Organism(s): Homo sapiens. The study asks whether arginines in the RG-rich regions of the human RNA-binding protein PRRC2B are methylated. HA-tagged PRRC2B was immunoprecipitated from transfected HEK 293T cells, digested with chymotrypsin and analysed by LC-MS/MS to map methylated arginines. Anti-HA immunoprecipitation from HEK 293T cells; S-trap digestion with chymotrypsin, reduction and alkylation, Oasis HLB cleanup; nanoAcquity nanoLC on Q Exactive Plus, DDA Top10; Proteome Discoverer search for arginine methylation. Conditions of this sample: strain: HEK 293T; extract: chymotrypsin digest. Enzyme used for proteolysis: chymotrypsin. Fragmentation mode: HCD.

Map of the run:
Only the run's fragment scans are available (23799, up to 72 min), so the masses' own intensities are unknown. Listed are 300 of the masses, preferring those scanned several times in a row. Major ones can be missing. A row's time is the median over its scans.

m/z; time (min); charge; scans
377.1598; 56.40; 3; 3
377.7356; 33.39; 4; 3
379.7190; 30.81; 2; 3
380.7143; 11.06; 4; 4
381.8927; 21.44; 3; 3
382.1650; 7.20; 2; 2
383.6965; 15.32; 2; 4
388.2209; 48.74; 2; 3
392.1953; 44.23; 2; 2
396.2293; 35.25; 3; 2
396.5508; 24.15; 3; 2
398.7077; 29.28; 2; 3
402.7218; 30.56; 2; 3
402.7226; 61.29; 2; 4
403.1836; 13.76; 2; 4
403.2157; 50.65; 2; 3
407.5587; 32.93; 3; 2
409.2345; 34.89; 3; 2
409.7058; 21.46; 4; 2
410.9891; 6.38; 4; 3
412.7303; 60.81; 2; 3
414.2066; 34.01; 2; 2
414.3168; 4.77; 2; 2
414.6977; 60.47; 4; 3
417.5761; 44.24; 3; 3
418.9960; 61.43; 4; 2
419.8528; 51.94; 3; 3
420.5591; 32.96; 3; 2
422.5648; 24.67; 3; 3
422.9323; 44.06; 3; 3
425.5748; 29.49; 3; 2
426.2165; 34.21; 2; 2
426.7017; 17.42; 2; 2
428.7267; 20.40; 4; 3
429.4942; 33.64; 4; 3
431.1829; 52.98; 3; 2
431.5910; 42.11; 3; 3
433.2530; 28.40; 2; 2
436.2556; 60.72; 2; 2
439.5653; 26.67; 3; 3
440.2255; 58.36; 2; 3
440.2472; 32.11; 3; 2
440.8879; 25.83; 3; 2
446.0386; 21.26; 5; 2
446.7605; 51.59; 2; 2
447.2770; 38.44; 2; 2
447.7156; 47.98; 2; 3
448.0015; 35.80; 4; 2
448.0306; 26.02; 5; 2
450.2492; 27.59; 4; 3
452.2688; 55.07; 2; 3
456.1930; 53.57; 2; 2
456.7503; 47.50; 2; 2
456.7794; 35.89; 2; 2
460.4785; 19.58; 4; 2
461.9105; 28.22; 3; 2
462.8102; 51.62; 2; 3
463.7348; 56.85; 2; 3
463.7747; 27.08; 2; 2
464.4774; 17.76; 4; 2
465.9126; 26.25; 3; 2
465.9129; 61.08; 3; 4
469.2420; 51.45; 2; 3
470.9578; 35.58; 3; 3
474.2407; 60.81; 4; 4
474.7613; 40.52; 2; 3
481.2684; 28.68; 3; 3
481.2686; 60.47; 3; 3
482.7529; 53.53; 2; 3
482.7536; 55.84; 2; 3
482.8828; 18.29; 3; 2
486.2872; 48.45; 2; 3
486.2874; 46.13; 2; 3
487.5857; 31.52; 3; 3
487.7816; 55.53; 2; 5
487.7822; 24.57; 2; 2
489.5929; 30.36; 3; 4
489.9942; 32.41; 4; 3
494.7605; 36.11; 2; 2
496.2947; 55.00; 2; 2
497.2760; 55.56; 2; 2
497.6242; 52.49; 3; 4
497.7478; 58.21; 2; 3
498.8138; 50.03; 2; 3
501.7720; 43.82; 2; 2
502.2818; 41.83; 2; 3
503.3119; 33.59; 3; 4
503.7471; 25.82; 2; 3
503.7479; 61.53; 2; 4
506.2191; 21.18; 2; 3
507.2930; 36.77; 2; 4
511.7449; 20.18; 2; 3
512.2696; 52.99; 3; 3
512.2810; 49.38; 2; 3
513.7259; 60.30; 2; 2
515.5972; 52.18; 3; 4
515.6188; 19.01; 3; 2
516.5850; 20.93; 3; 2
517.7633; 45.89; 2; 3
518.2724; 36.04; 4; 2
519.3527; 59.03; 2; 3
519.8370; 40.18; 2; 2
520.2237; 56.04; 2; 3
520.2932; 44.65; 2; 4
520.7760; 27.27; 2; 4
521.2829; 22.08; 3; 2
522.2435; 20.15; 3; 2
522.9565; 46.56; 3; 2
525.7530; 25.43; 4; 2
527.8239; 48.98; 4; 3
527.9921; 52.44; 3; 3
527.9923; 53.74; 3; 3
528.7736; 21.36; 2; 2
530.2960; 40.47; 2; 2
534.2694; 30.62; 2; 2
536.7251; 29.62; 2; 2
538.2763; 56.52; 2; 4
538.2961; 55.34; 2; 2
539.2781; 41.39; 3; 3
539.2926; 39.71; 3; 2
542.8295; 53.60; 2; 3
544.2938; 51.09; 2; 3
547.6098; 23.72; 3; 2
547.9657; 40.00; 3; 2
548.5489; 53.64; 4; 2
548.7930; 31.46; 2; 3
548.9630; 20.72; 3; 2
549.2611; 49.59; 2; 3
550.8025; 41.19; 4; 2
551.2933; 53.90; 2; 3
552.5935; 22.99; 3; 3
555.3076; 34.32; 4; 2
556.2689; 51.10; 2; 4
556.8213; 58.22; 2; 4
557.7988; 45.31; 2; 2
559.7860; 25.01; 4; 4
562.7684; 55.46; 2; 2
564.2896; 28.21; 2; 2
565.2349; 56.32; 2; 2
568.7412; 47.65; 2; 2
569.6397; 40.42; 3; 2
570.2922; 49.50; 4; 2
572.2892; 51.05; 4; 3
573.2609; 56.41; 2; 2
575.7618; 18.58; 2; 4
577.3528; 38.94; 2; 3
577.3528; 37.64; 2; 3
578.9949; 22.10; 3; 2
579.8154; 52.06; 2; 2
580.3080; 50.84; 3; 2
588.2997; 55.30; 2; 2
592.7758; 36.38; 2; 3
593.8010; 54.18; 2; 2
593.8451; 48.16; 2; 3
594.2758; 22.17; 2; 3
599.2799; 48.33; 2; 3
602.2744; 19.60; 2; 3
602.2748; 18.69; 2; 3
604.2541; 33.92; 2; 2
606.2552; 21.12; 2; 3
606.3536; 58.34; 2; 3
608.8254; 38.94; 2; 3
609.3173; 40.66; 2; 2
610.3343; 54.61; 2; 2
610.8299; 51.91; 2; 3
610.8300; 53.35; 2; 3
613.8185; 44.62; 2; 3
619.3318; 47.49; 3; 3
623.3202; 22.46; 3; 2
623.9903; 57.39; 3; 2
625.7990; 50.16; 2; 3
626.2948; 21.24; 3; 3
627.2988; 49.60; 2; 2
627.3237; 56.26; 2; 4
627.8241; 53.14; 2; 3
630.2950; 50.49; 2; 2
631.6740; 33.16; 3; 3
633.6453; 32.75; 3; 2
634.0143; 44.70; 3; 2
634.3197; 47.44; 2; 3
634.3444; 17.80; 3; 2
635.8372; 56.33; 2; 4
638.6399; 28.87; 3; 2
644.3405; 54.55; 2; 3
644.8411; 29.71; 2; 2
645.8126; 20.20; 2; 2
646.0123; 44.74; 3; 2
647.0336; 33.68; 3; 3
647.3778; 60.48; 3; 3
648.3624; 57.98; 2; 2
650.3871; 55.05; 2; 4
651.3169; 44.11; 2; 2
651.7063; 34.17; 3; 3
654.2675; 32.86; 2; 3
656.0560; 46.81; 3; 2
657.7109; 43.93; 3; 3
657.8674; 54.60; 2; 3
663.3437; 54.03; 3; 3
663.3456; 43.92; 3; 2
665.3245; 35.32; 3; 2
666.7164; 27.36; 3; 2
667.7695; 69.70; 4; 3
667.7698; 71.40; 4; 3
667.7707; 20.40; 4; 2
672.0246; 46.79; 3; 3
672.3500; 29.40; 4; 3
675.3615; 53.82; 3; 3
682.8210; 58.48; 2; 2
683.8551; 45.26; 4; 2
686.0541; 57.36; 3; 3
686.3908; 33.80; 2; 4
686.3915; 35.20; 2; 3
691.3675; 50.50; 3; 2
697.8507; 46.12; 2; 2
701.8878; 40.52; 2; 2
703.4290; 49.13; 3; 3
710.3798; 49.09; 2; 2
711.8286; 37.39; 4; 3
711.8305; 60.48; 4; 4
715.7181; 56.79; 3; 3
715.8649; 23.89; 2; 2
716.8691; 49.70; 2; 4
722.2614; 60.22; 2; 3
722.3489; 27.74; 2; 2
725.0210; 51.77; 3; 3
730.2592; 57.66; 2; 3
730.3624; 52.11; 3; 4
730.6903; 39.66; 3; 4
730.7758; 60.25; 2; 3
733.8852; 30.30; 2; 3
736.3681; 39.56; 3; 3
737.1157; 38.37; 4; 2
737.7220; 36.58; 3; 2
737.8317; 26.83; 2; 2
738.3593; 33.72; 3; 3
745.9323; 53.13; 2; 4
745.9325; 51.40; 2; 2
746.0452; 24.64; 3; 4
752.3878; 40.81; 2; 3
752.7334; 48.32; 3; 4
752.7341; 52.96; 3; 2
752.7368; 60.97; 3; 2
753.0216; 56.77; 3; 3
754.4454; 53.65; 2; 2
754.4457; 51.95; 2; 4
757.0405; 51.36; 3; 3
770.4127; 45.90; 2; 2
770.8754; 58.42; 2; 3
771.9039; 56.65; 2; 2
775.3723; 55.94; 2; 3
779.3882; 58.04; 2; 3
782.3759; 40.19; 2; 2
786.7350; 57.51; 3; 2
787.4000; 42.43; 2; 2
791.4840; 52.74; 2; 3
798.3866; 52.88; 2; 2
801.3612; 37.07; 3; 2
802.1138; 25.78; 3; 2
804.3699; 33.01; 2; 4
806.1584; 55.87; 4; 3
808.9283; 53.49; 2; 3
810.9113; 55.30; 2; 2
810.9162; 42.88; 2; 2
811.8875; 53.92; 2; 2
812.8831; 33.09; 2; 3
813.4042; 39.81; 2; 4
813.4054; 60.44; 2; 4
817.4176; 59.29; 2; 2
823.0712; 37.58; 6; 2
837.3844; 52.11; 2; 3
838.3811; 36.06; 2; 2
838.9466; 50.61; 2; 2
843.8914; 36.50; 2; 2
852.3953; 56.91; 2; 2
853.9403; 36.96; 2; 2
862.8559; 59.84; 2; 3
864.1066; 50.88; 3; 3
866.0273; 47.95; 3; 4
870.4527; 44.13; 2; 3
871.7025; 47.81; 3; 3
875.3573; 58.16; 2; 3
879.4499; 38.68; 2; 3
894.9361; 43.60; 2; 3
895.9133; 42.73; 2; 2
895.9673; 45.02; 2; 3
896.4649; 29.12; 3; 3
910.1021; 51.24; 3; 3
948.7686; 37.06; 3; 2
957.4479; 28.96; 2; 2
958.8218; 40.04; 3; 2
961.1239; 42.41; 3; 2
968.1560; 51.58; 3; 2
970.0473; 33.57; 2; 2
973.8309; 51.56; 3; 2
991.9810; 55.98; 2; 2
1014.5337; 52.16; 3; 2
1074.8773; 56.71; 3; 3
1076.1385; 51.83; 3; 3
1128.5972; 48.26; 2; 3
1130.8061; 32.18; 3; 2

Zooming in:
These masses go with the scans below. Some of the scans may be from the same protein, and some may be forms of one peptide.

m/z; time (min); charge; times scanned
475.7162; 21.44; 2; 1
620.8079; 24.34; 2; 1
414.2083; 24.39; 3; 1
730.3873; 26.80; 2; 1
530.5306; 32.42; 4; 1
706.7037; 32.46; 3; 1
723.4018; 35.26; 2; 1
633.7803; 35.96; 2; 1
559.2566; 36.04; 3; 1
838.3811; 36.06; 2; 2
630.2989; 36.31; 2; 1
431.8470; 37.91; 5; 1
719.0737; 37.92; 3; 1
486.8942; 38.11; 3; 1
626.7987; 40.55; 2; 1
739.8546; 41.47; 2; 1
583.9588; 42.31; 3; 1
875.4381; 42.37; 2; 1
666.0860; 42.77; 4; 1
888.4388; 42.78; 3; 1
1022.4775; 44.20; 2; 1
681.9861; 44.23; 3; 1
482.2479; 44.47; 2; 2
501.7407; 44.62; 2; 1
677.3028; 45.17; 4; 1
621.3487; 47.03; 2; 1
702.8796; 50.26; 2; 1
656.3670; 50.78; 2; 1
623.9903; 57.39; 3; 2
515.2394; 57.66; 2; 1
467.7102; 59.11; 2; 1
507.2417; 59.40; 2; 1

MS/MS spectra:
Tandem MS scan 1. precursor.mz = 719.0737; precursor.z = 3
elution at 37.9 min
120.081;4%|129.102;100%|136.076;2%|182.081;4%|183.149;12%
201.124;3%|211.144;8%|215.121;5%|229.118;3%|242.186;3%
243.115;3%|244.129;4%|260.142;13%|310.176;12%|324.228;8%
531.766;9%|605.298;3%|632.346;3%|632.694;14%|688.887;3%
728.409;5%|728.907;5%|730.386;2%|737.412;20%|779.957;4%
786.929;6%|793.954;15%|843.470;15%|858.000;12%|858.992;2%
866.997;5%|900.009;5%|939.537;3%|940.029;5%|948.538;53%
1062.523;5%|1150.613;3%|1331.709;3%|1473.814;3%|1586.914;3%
Possible identities:
* MKPILLQGHERSITQIKY | 99%
From: Eukaryotic translation initiation factor 3 subunit I (EIF3I, Q13347)
Peak assignments:
136.076	immonium Y
182.081	y1
243.115	b2-NH3
260.142	b2
310.176	y2
324.228	internal-PIL
632.694	y16+++
730.386	y12++
786.929	y13++
843.470	y14++
900.009	y15++
939.537	y16-H2O++
940.029	y16-NH3++
948.538	y16++
1331.709	y11

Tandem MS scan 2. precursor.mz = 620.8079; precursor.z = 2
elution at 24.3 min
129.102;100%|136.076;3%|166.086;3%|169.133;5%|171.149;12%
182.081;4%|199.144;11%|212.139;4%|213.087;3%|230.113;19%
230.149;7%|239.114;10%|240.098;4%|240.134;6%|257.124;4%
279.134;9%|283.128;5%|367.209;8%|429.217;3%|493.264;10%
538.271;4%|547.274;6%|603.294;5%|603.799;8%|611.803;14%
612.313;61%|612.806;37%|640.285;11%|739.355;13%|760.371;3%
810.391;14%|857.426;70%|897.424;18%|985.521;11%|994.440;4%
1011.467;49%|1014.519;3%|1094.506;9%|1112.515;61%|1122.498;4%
Possible identities:
* KTNSAVRTC(+57.02)GF | 99%
From: Eukaryotic translation initiation factor 3 subunit I (EIF3I, Q13347)
Peak assignments:
166.086	y1
212.139	b2-H2O
230.149	b2
538.271	b10++
611.803	precursor-H2O++
640.285	y5
739.355	y6
810.391	y7
897.424	y8
994.440	y9-NH3
1011.467	y9
1094.506	y10-H2O
1112.515	y10

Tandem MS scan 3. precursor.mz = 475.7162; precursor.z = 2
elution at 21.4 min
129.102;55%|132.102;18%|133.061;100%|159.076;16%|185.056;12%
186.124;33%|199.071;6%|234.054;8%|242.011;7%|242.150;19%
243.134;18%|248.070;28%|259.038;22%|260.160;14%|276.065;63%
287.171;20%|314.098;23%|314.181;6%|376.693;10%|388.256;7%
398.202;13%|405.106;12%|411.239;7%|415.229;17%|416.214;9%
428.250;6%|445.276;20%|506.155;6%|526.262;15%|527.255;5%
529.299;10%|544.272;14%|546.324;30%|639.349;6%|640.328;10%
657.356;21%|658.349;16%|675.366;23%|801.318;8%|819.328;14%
Possible identities:
* DC(+57.02)ETGKQL | 99%
From: Eukaryotic translation initiation factor 3 subunit I (EIF3I, Q13347)
Peak assignments:
132.102	y1
159.076	internal-TG
186.124	internal-GK
242.150	y2-H2O
243.134	y2-NH3
248.070	a2
260.160	y2
276.065	b2
287.171	internal-TGK
314.181	internal-GKQ
388.256	y3
405.106	b3
415.229	internal-TGKQ
416.214	internal-ETGK
428.250	y4-NH3
445.276	y4
506.155	b4
529.299	y5-NH3
546.324	y5
657.356	y6-H2O
675.366	y6
801.318	b7-H2O
819.328	b7

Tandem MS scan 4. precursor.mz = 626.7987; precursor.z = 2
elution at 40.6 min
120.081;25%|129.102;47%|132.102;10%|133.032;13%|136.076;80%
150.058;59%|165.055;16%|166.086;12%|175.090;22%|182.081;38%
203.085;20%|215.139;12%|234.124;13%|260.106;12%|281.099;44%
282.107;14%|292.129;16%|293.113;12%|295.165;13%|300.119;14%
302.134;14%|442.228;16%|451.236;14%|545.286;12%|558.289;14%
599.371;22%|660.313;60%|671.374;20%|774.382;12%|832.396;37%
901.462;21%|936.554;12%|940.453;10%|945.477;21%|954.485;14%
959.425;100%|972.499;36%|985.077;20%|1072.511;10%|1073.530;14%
Possible identities:
* ASKDGVLTEAMM | 90%
From: ATPase family AAA domain-containing protein 3B (ATAD3B, Q5T9A4) (or a close relative)
Peak assignments:
150.058	y1
281.099	y2
302.134	internal-TEA
442.228	b9-H2O++
451.236	b9++
558.289	b6
671.374	b7
901.462	b9
954.485	b10-H2O
972.499	b10

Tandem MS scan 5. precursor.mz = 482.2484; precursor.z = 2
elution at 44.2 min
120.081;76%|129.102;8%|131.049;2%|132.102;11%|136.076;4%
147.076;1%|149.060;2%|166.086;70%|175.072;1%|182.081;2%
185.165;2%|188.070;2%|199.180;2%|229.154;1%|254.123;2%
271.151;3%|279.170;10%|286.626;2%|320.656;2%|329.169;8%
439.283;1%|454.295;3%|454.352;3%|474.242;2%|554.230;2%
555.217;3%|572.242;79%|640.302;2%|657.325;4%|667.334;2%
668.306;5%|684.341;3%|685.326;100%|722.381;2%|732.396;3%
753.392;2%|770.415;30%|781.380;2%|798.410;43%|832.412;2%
Possible identities:
* NREGDLLF | 90%
From: Eukaryotic translation initiation factor 3 subunit I (EIF3I, Q13347)
Peak assignments:
120.081	immonium F
166.086	y1
254.123	b2-NH3
271.151	b2
279.170	y2
286.626	b5++
554.230	b5-H2O
555.217	b5-NH3
572.242	b5
668.306	b6-NH3
685.326	b6
770.415	a7
781.380	b7-NH3
798.410	b7
832.412	y7-NH3

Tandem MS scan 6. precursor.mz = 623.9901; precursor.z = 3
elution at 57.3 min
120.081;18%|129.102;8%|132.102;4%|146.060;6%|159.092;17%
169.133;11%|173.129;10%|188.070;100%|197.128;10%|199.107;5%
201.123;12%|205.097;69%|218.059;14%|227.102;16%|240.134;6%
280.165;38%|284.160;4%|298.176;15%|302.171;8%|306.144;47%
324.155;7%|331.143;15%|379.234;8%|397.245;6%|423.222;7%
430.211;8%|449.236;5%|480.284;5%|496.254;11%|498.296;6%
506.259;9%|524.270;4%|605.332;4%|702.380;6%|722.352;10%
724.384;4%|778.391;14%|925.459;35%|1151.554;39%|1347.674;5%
Possible identities:
* GC(+57.02)LVKGYFPEPVTLTW isolated at M+3 | 99%
Peak assignments:
120.081	immonium F
159.092	immonium W
169.133	internal-PV-CO
173.129	internal-VT-CO
197.128	internal-PV
199.107	internal-PE-CO
201.123	internal-VT
205.097	y1
218.059	b2
227.102	internal-PE
280.165	internal-PVT-H2O
298.176	internal-PVT
306.144	y2
324.155	internal-PEP
331.143	b3
423.222	internal-PEPV
430.211	b4
496.254	internal-KGYF
524.270	internal-PEPVT
778.391	b7
925.459	b8
1151.554	b10
1347.674	b12

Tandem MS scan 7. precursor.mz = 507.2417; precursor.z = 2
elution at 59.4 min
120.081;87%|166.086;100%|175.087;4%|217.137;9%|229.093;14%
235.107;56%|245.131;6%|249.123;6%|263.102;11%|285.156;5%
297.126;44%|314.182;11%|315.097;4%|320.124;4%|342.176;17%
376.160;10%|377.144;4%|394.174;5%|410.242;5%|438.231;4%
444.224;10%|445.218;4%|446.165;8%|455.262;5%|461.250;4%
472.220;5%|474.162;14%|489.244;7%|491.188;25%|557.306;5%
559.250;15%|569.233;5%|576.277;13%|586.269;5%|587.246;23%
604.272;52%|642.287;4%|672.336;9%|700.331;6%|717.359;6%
Possible identities:
* DFGGNIIMF | 99%
From: Eukaryotic translation initiation factor 3 subunit I (EIF3I, Q13347)
Peak assignments:
120.081	immonium F
166.086	y1
217.137	internal-IM-CO
229.093	internal-GGN
235.107	a2
245.131	internal-IM
263.102	b2
285.156	internal-GNI
297.126	y2
320.124	b3
342.176	internal-GGNI
376.160	internal-FGGN
377.144	b4
474.162	b5-NH3
491.188	b5
576.277	a6
587.246	b6-NH3
604.272	b6
700.331	b7-NH3
717.359	b7

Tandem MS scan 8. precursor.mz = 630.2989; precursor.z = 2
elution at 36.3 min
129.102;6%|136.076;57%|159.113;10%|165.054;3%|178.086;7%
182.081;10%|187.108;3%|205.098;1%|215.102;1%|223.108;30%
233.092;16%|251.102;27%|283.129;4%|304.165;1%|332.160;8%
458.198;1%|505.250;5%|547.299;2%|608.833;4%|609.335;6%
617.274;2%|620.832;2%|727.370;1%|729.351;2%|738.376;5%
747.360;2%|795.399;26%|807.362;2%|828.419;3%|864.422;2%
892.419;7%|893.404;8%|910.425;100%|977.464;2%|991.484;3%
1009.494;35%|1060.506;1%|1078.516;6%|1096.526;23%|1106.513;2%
Possible identities:
* YSVN(+0.98)GERLGTY | 99%
From: Eukaryotic translation initiation factor 3 subunit I (EIF3I, Q13347)
Peak assignments:
136.076	immonium Y
159.113	internal-SV-CO
182.081	y1
187.108	internal-SV
215.102	internal-VN(+0.98)
223.108	a2
233.092	b2-H2O
251.102	b2
283.129	y2
332.160	b3-H2O
458.198	internal-N(+0.98)GER
505.250	y9++
609.335	y5
738.376	y6
795.399	y7
807.362	b7
892.419	y8-H2O
893.404	y8-NH3
910.425	y8
977.464	b9
991.484	y9-H2O
1009.494	y9
1060.506	b10-H2O
1078.516	b10
1096.526	y10

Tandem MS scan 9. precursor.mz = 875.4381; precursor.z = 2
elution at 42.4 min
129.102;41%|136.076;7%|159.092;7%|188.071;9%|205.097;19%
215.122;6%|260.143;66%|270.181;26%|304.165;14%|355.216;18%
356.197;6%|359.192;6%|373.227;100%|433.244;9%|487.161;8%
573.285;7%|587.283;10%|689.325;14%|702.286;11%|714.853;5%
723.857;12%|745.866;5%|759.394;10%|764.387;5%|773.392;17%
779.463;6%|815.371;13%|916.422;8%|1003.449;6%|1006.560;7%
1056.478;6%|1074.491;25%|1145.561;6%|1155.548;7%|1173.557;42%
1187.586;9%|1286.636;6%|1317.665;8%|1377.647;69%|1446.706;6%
Possible identities:
* MKIPC(+57.02)NDSKITSAVW | 90%
From: Eukaryotic translation initiation factor 3 subunit I (EIF3I, Q13347)
Peak assignments:
159.092	immonium W
205.097	y1
260.143	b2
304.165	y2
355.216	b3-H2O
356.197	b3-NH3
359.192	internal-TSAV
373.227	b3
487.161	internal-PC(+57.02)ND
689.325	y12++
702.286	internal-PC(+57.02)NDSK
714.853	b13-H2O++
723.857	b13++
745.866	y13++
764.387	b14-H2O++
773.392	b14++
1187.586	b10
1377.647	y12
1446.706	b13

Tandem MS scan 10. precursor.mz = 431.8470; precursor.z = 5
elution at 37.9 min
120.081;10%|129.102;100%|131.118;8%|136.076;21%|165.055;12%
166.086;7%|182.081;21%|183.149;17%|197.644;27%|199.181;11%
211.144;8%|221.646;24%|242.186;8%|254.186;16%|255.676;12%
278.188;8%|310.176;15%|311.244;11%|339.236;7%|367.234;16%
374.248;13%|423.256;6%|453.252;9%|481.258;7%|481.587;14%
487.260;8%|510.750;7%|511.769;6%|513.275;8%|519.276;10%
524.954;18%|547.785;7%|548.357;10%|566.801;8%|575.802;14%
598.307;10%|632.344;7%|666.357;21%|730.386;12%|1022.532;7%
The same neutral mass as scan 1, in a different charge state and at about the same time. The peaks in common include scan 1's y1, y2 and y12++.
Possible identities:
* MKPILLQGHERSITQIKY | 90%
From: Eukaryotic translation initiation factor 3 subunit I (EIF3I, Q13347)
Peak assignments:
136.076	immonium Y
182.081	y1
310.176	y2
339.236	internal-KPI
423.256	y3
453.252	b4-NH3
487.260	y12+++
524.954	y13+++
666.357	y11++
730.386	y12++

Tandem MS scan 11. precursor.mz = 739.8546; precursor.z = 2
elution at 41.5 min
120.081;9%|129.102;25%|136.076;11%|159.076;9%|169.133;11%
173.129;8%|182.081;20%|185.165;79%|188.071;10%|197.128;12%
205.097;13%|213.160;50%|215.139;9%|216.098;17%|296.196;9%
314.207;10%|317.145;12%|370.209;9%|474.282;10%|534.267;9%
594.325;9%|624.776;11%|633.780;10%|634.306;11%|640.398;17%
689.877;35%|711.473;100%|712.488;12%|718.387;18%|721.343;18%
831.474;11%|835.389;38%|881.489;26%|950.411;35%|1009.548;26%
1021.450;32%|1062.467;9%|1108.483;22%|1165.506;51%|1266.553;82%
Possible identities:
* VLTGSADNSC(+57.02)RLW | 99%
From: Eukaryotic translation initiation factor 3 subunit I (EIF3I, Q13347)
Peak assignments:
159.076	internal-TG
185.165	a2
197.128	internal-LT-H2O
205.097	y1
213.160	b2
215.139	internal-LT
216.098	internal-GSA
296.196	b3-H2O
314.207	b3
317.145	internal-TGSA
474.282	y3
624.776	y11-H2O++
633.780	y11++
634.306	y4
721.343	y5
835.389	y6
950.411	y7
1021.450	y8
1108.483	y9
1165.506	y10
1266.553	y11

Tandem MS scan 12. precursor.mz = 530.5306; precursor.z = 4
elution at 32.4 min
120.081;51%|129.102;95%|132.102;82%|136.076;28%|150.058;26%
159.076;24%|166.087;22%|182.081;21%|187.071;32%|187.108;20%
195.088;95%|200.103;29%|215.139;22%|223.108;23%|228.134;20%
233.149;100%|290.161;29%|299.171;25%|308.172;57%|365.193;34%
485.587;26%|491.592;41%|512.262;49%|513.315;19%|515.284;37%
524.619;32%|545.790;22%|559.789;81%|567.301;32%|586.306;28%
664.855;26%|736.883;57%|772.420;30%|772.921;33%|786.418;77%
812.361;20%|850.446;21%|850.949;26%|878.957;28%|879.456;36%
Possible identities:
* KAEGPGRGVEHPLSGVQGETL isolated at M+1 | 90%
From: ATPase family AAA domain-containing protein 3B (ATAD3B, Q5T9A4)
Peak assignments:
132.102	y1
159.076	internal-EG-CO
187.071	internal-EG
215.139	y2-H2O
228.134	internal-VQ
233.149	y2
491.592	b15+++
524.619	b16+++
559.789	b11++
567.301	b17+++
586.306	b18+++
664.855	b13++
736.883	b15++
786.418	b16++
850.446	b17++
850.949	b17++ isotope
878.957	b18++
879.456	b18++ isotope

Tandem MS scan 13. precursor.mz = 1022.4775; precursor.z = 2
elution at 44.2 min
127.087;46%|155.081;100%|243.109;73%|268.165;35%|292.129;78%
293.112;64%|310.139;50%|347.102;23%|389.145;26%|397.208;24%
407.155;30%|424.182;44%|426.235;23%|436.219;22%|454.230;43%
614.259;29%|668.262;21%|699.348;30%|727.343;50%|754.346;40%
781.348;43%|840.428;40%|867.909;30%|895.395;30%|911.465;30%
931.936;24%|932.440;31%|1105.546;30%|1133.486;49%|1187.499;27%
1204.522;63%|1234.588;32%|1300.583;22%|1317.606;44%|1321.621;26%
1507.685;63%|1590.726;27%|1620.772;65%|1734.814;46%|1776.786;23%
Possible identities:
* GPLGEC(+57.02)IIAGHESGELNQY | 99%
From: Eukaryotic translation initiation factor 3 subunit I (EIF3I, Q13347)
Peak assignments:
127.087	a2
155.081	b2
243.109	internal-NQ
268.165	b3
292.129	y2-H2O
293.112	y2-NH3
310.139	y2
347.102	internal-GEC(+57.02)
397.208	internal-PLGE
407.155	y3-NH3
424.182	y3
426.235	a5
436.219	b5-H2O
454.230	b5
614.259	b6
699.348	a7
727.343	b7
754.346	b15++
840.428	b8
867.909	b17++
911.465	b9
931.936	b18++
932.440	b18++ isotope
1105.546	b11
1133.486	y10
1187.499	y11-NH3
1204.522	y11
1234.588	b12
1300.583	y12-NH3
1317.606	y12
1321.621	b13
1507.685	b15
1590.726	y14
1620.772	b16
1734.814	b17
1776.786	y16

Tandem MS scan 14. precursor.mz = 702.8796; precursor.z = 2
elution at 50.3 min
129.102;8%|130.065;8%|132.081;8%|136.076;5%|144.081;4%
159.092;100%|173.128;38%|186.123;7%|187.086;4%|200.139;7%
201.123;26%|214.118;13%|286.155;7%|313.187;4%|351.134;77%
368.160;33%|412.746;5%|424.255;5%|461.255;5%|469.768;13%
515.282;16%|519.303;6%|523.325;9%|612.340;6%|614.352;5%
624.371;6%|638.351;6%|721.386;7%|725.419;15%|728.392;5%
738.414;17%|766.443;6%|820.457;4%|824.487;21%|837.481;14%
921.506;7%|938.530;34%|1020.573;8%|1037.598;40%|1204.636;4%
Possible identities:
* TVAKDPIVNVWY | 99%
From: Eukaryotic translation initiation factor 3 subunit I (EIF3I, Q13347)
Peak assignments:
136.076	immonium Y
159.092	immonium W
173.128	a2
186.123	internal-VN-CO
200.139	internal-AK
201.123	b2
214.118	internal-VN
286.155	internal-VW
313.187	internal-VNV
368.160	y2
412.746	b8++
424.255	internal-PIVN
461.255	b9-NH3++
469.768	b9++
515.282	b5
519.303	b10++
523.325	internal-PIVNV
612.340	b6
725.419	b7
824.487	b8
921.506	b9-NH3
938.530	b9
1020.573	b10-NH3
1037.598	b10
1204.636	y10

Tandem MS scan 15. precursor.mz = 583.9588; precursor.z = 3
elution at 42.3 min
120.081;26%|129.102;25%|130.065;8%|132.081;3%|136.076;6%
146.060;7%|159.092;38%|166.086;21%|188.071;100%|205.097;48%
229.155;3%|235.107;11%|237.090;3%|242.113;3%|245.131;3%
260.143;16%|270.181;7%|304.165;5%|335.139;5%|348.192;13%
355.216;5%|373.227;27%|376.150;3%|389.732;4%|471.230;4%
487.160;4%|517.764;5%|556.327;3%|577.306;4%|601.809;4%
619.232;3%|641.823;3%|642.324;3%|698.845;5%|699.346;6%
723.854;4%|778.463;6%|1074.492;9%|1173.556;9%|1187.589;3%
Same neutral mass as scan 9, in a different charge state and at about the same time. The peaks in common include scan 9's b2, b3, b10, b13++, y1 and y2.
Possible identities:
* MKIPC(+57.02)NDSKITSAVW | 90%
From: Eukaryotic translation initiation factor 3 subunit I (EIF3I, Q13347)
Peak assignments:
159.092	immonium W
205.097	y1
260.143	b2
304.165	y2
355.216	b3-H2O
373.227	b3
487.160	internal-PC(+57.02)ND
723.854	b13++
1187.589	b10

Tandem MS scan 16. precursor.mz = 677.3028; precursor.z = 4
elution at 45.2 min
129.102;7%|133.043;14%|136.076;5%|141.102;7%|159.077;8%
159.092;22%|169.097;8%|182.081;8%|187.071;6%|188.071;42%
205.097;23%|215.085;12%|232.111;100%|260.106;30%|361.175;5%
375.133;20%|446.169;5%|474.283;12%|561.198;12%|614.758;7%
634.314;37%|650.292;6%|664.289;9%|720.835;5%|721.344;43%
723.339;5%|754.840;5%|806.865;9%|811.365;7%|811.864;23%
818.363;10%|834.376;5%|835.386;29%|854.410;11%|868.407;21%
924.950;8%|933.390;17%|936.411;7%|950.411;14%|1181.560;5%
Compared with scan 11, this peptide measures about 1227.49 Da heavier. Recurring here: that scan's y1, y3, y4, y5, y6 and y7.
Possible identities:
* C(+57.02)VDADWDTKHVLTGSADNSC(+57.02)RLW | 90%
From: Eukaryotic translation initiation factor 3 subunit I (EIF3I, Q13347)
Peak assignments:
133.043	a1
159.077	internal-TG
159.092	immonium W
187.071	internal-DA
205.097	y1
232.111	a2
260.106	b2
361.175	y5++
375.133	b3
446.169	b4
474.283	y3
561.198	b5
614.758	b10++
634.314	y4
664.289	b11++
720.835	b12++
721.344	y5
818.363	y6-NH3
834.376	b15-H2O++
835.386	y6
933.390	y7-NH3
936.411	b17++
950.411	y7

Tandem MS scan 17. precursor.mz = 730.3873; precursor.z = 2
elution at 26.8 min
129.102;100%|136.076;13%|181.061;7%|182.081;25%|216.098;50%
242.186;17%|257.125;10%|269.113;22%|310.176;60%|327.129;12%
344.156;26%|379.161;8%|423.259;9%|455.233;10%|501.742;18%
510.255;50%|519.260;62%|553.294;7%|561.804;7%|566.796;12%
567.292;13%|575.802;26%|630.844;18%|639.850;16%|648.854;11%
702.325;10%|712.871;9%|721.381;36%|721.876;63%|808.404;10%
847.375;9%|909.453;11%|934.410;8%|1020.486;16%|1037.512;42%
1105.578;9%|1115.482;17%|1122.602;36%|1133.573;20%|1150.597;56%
Relative to scan 10, this peptide measures about 695.44 Da lighter. Recurring here: scan 10's y1, y2 and y3.
Possible identities:
* QGHERSITQIKY | 90%
From: Eukaryotic translation initiation factor 3 subunit I (EIF3I, Q13347)
Peak assignments:
136.076	immonium Y
182.081	y1
242.186	internal-IK
310.176	y2
423.259	y3
455.233	b8++
510.255	b9-H2O++
519.260	b9++
566.796	b10-H2O++
567.292	b10-NH3++
575.802	b10++
630.844	b11-H2O++
639.850	b11++
721.381	precursor-H2O++
721.876	precursor-NH3++
808.404	b7
909.453	b8
1020.486	b9-NH3
1037.512	b9
1122.602	a10
1133.573	b10-NH3
1150.597	b10

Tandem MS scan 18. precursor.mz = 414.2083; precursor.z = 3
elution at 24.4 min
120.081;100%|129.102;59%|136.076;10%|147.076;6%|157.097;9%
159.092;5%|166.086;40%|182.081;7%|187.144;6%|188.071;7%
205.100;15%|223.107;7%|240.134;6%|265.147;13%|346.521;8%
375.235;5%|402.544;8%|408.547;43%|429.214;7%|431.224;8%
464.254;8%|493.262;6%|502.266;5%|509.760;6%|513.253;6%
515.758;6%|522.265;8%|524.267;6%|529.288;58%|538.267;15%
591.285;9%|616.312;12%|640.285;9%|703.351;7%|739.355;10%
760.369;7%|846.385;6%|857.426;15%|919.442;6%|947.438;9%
The same neutral mass as scan 2, at another charge and at about the same time. The peaks in common include scan 2's b10++, y1, y5 and y6.
Possible identities:
* KTNSAVRTC(+57.02)GF | 99%
From: Eukaryotic translation initiation factor 3 subunit I (EIF3I, Q13347)
Peak assignments:
120.081	immonium F
166.086	y1
223.107	y2
431.224	b4
502.266	b5
509.760	b9++
538.267	b10++
640.285	y5
739.355	y6

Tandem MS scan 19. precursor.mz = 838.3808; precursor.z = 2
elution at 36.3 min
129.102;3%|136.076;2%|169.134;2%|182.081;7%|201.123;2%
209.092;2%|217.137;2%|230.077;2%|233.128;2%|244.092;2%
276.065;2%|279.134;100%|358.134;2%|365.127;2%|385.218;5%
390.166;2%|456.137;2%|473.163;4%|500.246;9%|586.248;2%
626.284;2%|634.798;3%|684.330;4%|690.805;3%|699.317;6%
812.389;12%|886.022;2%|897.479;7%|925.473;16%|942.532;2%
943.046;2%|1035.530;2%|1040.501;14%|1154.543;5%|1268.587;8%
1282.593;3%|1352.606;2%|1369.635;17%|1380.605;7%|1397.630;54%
Possible identities:
* DLRDPSQIDNNEPY | 99%
From: Eukaryotic translation initiation factor 3 subunit I (EIF3I, Q13347)
Peak assignments:
136.076	immonium Y
182.081	y1
201.123	a2
230.077	internal-DN
244.092	internal-NE
279.134	y2
358.134	internal-NNE
385.218	b3
390.166	y3-H2O
473.163	internal-DNNE
500.246	b4
626.284	b11-NH3++
634.798	b11++
684.330	b6
690.805	b12-NH3++
699.317	b12++
812.389	b7
897.479	a8
925.473	b8
1040.501	b9
1154.543	b10
1268.587	b11
1369.635	a12
1380.605	b12-NH3
1397.630	b12

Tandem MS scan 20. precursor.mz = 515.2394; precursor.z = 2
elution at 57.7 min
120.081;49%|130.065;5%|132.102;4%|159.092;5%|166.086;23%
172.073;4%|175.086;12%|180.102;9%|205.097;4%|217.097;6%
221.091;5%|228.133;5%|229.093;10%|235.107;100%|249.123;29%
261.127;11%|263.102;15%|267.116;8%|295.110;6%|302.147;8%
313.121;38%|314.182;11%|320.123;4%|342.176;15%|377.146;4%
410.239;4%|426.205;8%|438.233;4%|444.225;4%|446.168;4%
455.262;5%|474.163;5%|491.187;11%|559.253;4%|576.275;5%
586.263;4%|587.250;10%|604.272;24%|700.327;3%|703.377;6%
Relative to scan 7, the neutral mass is about 16.00 Da heavier. Recurring here: scan 7's b2, b3, b4, b5, b6 and y1. Moved by the same mass: that scan's y2 to 313.121.
Possible identities:
* DFGGNIIM(+15.99)F | 99%
From: Eukaryotic translation initiation factor 3 subunit I (EIF3I, Q13347)
Peak assignments:
120.081	immonium F
166.086	y1
205.097	internal-FG
228.133	internal-NI
229.093	internal-GGN
235.107	a2
249.123	y2-CH4SO
261.127	internal-IM(+15.99)
263.102	b2
295.110	y2-H2O
313.121	y2
320.123	b3
342.176	internal-GGNI
377.146	b4
426.205	y3
474.163	b5-NH3
491.187	b5
576.275	a6
586.263	b6-H2O
587.250	b6-NH3
604.272	b6
700.327	b7-NH3
703.377	y7-CH4SO

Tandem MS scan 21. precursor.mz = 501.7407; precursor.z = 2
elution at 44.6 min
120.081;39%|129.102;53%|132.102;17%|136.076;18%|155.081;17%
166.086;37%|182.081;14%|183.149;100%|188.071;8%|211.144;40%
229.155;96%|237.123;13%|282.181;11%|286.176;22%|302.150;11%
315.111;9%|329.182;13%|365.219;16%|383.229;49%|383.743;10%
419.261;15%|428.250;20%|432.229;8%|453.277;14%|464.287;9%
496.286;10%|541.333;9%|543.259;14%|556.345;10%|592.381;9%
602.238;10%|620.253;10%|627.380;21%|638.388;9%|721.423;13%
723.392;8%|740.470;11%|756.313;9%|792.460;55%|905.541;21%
Possible identities:
* MGTGLC(+57.02)PGPL | 99%
From: ATPase family AAA domain-containing protein 3B (ATAD3B, Q5T9A4)
Peak assignments:
132.102	y1
211.144	y2-H2O
229.155	y2
286.176	y3
315.111	internal-C(+57.02)PG
329.182	internal-GTGL
365.219	y4-H2O
383.229	y4
543.259	y5
602.238	b6-H2O
620.253	b6
756.313	b8-H2O

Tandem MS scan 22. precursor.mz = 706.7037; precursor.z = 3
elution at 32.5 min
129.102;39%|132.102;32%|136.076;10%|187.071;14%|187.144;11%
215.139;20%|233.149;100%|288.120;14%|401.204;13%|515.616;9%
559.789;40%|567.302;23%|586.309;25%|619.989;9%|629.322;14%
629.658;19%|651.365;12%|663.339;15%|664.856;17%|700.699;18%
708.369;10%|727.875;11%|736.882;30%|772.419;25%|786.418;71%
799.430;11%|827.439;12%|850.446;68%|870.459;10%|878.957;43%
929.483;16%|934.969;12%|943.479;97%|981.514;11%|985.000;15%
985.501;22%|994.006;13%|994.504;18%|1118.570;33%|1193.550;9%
Possible identities:
* KAEGPGRGVEHPLSGVQGETL | 99%
From: ATPase family AAA domain-containing protein 3B (ATAD3B, Q5T9A4)
Peak assignments:
132.102	y1
187.071	internal-EG
215.139	y2-H2O
233.149	y2
288.120	internal-GET
401.204	y4-H2O
559.789	b11++
664.856	b13++
700.699	precursor-H2O+++
708.369	b14++
727.875	b15-H2O++
736.882	b15++
786.418	b16++
850.446	b17++
878.957	b18++
934.969	b19-NH3++
943.479	b19++
981.514	b10
985.000	b20-H2O++
985.501	b20-H2O++ isotope
994.006	b20++
994.504	b20++ isotope
1118.570	b11

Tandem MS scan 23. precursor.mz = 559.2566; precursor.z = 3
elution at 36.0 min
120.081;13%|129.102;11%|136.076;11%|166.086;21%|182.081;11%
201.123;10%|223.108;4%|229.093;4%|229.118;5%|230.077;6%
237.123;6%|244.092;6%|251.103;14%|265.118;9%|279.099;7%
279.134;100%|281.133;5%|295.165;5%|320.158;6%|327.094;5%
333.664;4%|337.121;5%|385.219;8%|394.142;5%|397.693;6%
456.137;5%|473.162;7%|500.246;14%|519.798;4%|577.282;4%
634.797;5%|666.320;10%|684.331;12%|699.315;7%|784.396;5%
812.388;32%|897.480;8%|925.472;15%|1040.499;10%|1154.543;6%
The same neutral mass as scan 19, in a different charge state and at about the same time. Shared peaks include scan 19's b7, b8, b9, b10, b11++, b12++, y1 and y2.
Possible identities:
* DLRDPSQIDNNEPY | 99%
From: Eukaryotic translation initiation factor 3 subunit I (EIF3I, Q13347)
Peak assignments:
136.076	immonium Y
182.081	y1
201.123	a2
229.093	internal-NN
229.118	b2
230.077	internal-DN
244.092	internal-NE
279.134	y2
333.664	b6-H2O++
385.219	b3
397.693	b7-H2O++
473.162	internal-DNNE
500.246	b4
634.797	b11++
666.320	b6-H2O
684.331	b6
699.315	b12++
784.396	a7
812.388	b7
897.480	a8
925.472	b8
1040.499	b9
1154.543	b10

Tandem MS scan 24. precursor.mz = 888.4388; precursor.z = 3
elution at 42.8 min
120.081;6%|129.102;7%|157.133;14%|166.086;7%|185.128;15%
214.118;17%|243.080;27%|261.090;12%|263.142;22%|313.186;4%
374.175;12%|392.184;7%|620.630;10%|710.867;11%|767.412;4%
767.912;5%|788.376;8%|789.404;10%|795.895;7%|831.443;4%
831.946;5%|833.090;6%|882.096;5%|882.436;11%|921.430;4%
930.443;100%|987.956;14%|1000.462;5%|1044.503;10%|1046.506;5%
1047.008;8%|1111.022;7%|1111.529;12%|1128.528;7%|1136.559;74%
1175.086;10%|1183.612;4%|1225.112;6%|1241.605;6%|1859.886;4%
Possible identities:
* VNVKEHSRQINDIQLSRDMTMF isolated at M+2 | 50%
* VNVKEHSRQIN(+0.98)DIQLSRDMTMF isolated at M+1 | 25%
* VNVKEHSRQ(+0.98)INDIQLSRDMTMF isolated at M+1 | 5%
* VNVKEHSRQINDIQ(+0.98)LSRDMTMF isolated at M+1 | 5%
From: Eukaryotic translation initiation factor 3 subunit I (EIF3I, Q13347)
Peak assignments under the best match:
120.081	immonium F
166.086	y1
214.118	b2
313.186	b3
710.867	b12++
767.412	b13++
767.912	b13++ isotope
831.443	b14++
831.946	b14++ isotope
882.096	precursor-NH3+++
882.436	precursor-NH3+++ isotope
1000.462	y8
1046.506	y17++
1047.008	y17++ isotope
1111.022	y18++
1111.529	y18++ isotope
1128.528	y9
1175.086	y19++
1241.605	y10

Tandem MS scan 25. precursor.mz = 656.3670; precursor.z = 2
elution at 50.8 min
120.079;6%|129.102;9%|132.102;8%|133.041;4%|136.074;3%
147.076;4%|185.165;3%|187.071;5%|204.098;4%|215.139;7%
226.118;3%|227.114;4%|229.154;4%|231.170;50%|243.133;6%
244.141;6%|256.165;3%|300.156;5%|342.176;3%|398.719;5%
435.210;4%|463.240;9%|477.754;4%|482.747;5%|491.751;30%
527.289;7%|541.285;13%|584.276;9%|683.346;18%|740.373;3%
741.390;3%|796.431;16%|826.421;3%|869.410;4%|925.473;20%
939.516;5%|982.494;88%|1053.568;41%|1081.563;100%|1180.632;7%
Possible identities:
* SRPQDVLEGVVL | 99%
From: ATPase family AAA domain-containing protein 3B (ATAD3B, Q5T9A4) (or a close relative)
Peak assignments:
132.102	y1
187.071	internal-EG
215.139	internal-LE-CO
226.118	internal-PQ
227.114	b2-NH3
231.170	y2
243.133	internal-LE
244.141	b2
256.165	internal-GVV
300.156	internal-LEG
342.176	b6++
398.719	b7++
463.240	b8++
482.747	b9-H2O++
491.751	b9++
541.285	b10++
584.276	b5
683.346	b6
796.431	b7
925.473	b8
982.494	b9
1053.568	a10
1081.563	b10
1180.632	b11

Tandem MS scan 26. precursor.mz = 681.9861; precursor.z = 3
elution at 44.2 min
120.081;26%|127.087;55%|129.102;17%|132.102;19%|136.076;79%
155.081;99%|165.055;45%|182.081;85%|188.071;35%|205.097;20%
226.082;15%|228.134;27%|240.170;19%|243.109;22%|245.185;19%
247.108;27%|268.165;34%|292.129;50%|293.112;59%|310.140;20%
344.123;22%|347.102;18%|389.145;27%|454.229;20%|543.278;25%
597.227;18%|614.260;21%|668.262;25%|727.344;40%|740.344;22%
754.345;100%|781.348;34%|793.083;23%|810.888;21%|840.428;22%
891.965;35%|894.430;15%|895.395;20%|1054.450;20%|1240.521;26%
Same neutral mass as scan 13, in a different charge state and at about the same time. Shared peaks include scan 13's b2, b3, b5, b6, b7, b8, b15++ and y2.
Possible identities:
* GPLGEC(+57.02)IIAGHESGELNQY | 99%
From: Eukaryotic translation initiation factor 3 subunit I (EIF3I, Q13347)
Peak assignments:
127.087	a2
136.076	immonium Y
155.081	b2
182.081	y1
228.134	internal-LN
240.170	a3
243.109	internal-NQ
268.165	b3
292.129	y2-H2O
293.112	y2-NH3
310.140	y2
347.102	internal-GEC(+57.02)
454.229	b5
614.260	b6
727.344	b7
754.345	b15++
810.888	b16++
840.428	b8

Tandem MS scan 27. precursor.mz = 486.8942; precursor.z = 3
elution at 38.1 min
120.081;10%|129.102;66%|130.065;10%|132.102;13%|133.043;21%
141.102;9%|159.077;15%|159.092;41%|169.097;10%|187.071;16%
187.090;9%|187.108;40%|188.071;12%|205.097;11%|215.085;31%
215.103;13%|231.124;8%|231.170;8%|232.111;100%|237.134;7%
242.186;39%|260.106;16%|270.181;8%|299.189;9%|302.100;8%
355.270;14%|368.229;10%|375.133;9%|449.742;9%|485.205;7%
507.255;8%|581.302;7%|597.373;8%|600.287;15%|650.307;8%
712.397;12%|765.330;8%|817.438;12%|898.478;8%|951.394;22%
Possible identities:
* C(+57.02)VDADWDTKHVL | 99%
From: Eukaryotic translation initiation factor 3 subunit I (EIF3I, Q13347)
Peak assignments:
132.102	y1
133.043	a1
159.077	internal-DA-CO
159.092	immonium W
187.071	internal-DA
187.108	internal-VD-CO
215.103	internal-VD
231.170	y2
232.111	a2
237.134	internal-HV
260.106	b2
299.189	y5++
302.100	internal-DAD
368.229	y3
375.133	b3
449.742	y7++
507.255	y8++
597.373	y5
600.287	y10++
712.397	y6
898.478	y7

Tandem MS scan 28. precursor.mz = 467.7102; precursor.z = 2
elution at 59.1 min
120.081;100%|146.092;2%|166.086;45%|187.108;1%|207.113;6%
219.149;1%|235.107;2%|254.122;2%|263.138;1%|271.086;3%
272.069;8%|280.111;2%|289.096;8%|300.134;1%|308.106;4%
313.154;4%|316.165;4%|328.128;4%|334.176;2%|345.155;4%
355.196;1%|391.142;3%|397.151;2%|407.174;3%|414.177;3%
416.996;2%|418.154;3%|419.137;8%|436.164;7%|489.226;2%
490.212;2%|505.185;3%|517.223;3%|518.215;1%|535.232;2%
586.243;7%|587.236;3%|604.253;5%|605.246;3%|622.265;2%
Possible identities:
* QC(+57.02)FVSFF | 99%
From: Eukaryotic translation initiation factor 3 subunit I (EIF3I, Q13347)
Peak assignments:
120.081	immonium F
166.086	y1
187.108	internal-VS
207.113	internal-SF-CO
235.107	internal-SF
271.086	b2-H2O
272.069	b2-NH3
280.111	internal-C(+57.02)F-CO
289.096	b2
308.106	internal-C(+57.02)F
313.154	y2
316.165	internal-FVS-H2O
334.176	internal-FVS
407.174	internal-C(+57.02)FV
418.154	b3-H2O
419.137	b3-NH3
436.164	b3
517.223	b4-H2O
535.232	b4
604.253	b5-H2O
622.265	b5

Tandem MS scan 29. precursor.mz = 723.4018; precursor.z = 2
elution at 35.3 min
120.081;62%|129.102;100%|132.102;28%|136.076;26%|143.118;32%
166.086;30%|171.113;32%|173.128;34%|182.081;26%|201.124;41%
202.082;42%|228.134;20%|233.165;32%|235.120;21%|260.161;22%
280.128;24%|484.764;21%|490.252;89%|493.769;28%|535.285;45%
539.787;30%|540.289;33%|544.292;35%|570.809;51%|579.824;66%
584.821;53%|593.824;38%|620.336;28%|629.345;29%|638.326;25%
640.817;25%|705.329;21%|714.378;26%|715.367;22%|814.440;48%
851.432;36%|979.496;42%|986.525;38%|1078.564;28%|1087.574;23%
Possible identities:
* VTDRDKVTATVAGL | 99%
From: ATPase family AAA domain-containing protein 3B (ATAD3B, Q5T9A4) (or a close relative)
Peak assignments:
132.102	y1
171.113	y2-H2O
173.128	a2
201.124	b2
228.134	internal-VAG
260.161	y3
484.764	b9-H2O++
493.769	b9++
535.285	b10-H2O++
544.292	b10++
584.821	b11-H2O++
593.824	b11++
620.336	b12-H2O++
629.345	b12++
715.367	b6
814.440	b7
986.525	b9
1087.574	b10

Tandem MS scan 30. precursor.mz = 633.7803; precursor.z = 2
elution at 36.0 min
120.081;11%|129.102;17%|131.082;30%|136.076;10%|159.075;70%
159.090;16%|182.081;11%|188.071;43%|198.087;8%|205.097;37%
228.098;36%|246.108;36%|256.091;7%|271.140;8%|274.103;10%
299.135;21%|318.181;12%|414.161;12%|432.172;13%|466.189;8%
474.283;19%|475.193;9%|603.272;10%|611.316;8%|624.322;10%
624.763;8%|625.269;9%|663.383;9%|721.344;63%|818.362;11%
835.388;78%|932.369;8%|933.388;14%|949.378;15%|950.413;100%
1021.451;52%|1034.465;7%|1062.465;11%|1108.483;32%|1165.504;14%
Relative to scan 11, the neutral mass is about 212.15 Da lighter. Recurring here: scan 11's y1, y3, y5, y6, y7, y8, y9 and y10.
Possible identities:
* TGSADNSC(+57.02)RLW | 99%
From: Eukaryotic translation initiation factor 3 subunit I (EIF3I, Q13347)
Peak assignments:
131.082	a2
159.075	b2
159.090	immonium W
205.097	y1
228.098	b3-H2O
246.108	b3
256.091	internal-SAD-H2O
274.103	internal-SAD
299.135	b4-H2O
318.181	y2
414.161	b5-H2O
432.172	b5
466.189	b9-H2O++
474.283	y3
475.193	b9++
625.269	precursor-NH3++
721.344	y5
818.362	y6-NH3
835.388	y6
933.388	y7-NH3
949.378	b9
950.413	y7
1021.451	y8
1034.465	a10
1062.465	b10
1108.483	y9
1165.504	y10

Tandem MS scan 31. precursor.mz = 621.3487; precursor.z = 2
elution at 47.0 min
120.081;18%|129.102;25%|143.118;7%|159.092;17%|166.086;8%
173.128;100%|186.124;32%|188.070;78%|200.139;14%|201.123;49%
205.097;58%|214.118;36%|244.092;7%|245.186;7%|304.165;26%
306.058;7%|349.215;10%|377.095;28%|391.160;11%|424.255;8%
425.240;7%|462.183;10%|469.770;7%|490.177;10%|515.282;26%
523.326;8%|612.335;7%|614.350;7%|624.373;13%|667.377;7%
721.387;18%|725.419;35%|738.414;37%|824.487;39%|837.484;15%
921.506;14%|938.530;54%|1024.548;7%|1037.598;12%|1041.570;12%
Against scan 14, this peptide measures about 163.06 Da lighter. Recurring here: scan 14's b2, b5, b6, b7, b8, b9, b9++ and b10. Shifted by that mass: scan 14's y2 to 205.097 (y1 here), y10 to 1041.570 (y9 here).
Possible identities:
* TVAKDPIVNVW | 99%
From: Eukaryotic translation initiation factor 3 subunit I (EIF3I, Q13347)
Peak assignments:
159.092	immonium W
173.128	a2
186.124	internal-VN-CO
200.139	internal-AK
201.123	b2
205.097	y1
214.118	internal-VN
304.165	y2
424.255	internal-PIVN
425.240	internal-DPIV
469.770	b9++
515.282	b5
523.326	internal-PIVNV
612.335	b6
725.419	b7
824.487	b8
921.506	b9-NH3
938.530	b9
1024.548	y9-NH3
1037.598	b10
1041.570	y9

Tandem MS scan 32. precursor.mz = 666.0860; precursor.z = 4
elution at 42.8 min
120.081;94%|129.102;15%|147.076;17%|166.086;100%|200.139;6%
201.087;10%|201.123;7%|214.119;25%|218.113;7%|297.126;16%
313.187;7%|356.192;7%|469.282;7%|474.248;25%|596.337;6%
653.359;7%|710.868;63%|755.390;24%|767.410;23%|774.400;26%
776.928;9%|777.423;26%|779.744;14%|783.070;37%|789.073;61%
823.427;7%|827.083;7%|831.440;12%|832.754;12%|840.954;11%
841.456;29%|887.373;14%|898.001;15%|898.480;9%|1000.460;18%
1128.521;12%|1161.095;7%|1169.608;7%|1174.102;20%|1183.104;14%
Possible identities:
* VNVKEHSRQINDIQLSRDMTMF | 99%
From: Eukaryotic translation initiation factor 3 subunit I (EIF3I, Q13347)
Peak assignments:
120.081	immonium F
166.086	y1
201.123	internal-LS
214.119	b2
297.126	y2
313.187	b3
356.192	internal-QIN
474.248	b12+++
596.337	b10++
653.359	b11++
710.868	b12++
755.390	b19+++
767.410	b13++
789.073	b20+++
831.440	b14++
832.754	b21+++
887.373	y7
1000.460	y8
1128.521	y9
1174.102	b20-H2O++
1183.104	b20++

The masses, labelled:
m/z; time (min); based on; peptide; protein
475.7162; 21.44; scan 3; DC(+57.02)ETGKQL; EIF3I
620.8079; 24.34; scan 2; KTNSAVRTC(+57.02)GF; EIF3I
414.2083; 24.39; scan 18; KTNSAVRTC(+57.02)GF; EIF3I
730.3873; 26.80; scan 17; QGHERSITQIKY; EIF3I
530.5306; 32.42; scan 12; KAEGPGRGVEHPLSGVQGETL isolated at M+1; ATAD3B
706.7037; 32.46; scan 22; KAEGPGRGVEHPLSGVQGETL; ATAD3B
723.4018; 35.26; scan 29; VTDRDKVTATVAGL; ATAD3B (or a close relative)
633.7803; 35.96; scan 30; TGSADNSC(+57.02)RLW; EIF3I
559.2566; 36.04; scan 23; DLRDPSQIDNNEPY; EIF3I
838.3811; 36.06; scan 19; DLRDPSQIDNNEPY; EIF3I
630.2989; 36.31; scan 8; YSVN(+0.98)GERLGTY; EIF3I
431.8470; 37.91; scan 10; MKPILLQGHERSITQIKY; EIF3I
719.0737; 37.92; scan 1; MKPILLQGHERSITQIKY; EIF3I
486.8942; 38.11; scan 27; C(+57.02)VDADWDTKHVL; EIF3I
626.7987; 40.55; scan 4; ASKDGVLTEAMM; ATAD3B (or a close relative)
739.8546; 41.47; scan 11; VLTGSADNSC(+57.02)RLW; EIF3I
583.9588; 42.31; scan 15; MKIPC(+57.02)NDSKITSAVW; EIF3I
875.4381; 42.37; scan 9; MKIPC(+57.02)NDSKITSAVW; EIF3I
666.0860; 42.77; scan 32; VNVKEHSRQINDIQLSRDMTMF; EIF3I
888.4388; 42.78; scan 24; VNVKEHSRQINDIQLSRDMTMF isolated at M+2 (uncertain); EIF3I
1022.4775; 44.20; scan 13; GPLGEC(+57.02)IIAGHESGELNQY; EIF3I
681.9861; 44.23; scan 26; GPLGEC(+57.02)IIAGHESGELNQY; EIF3I
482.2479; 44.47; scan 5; NREGDLLF; EIF3I
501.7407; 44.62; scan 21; MGTGLC(+57.02)PGPL; ATAD3B
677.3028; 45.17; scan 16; C(+57.02)VDADWDTKHVLTGSADNSC(+57.02)RLW; EIF3I
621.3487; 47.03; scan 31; TVAKDPIVNVW; EIF3I
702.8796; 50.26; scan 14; TVAKDPIVNVWY; EIF3I
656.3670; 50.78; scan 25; SRPQDVLEGVVL; ATAD3B (or a close relative)
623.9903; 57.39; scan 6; GC(+57.02)LVKGYFPEPVTLTW isolated at M+3; -
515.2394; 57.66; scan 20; DFGGNIIM(+15.99)F; EIF3I
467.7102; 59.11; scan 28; QC(+57.02)FVSFF; EIF3I
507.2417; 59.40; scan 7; DFGGNIIMF; EIF3I

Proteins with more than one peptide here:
- Scans 1, 2, 3, 5, 7, 8, 9, 10, 11, 13, 14, 15, 16, 17, 18, 19, 20, 23, 24, 26, 27, 28, 30, 31 and 32: 18 peptides of Eukaryotic translation initiation factor 3 subunit I (EIF3I, Q13347). These scans cover residues 1-48, 57-87, 91-110, 119-173 and 182-203 of its 325 residues.
- Scans 4, 12, 21, 22, 25 and 29: 5 peptides of ATPase family AAA domain-containing protein 3B (ATAD3B, Q5T9A4). These scans cover residues 241-254, 309-320, 543-554, 573-593 and 619-628 of its 648 residues. 3 of the peptides could also come from a close relative.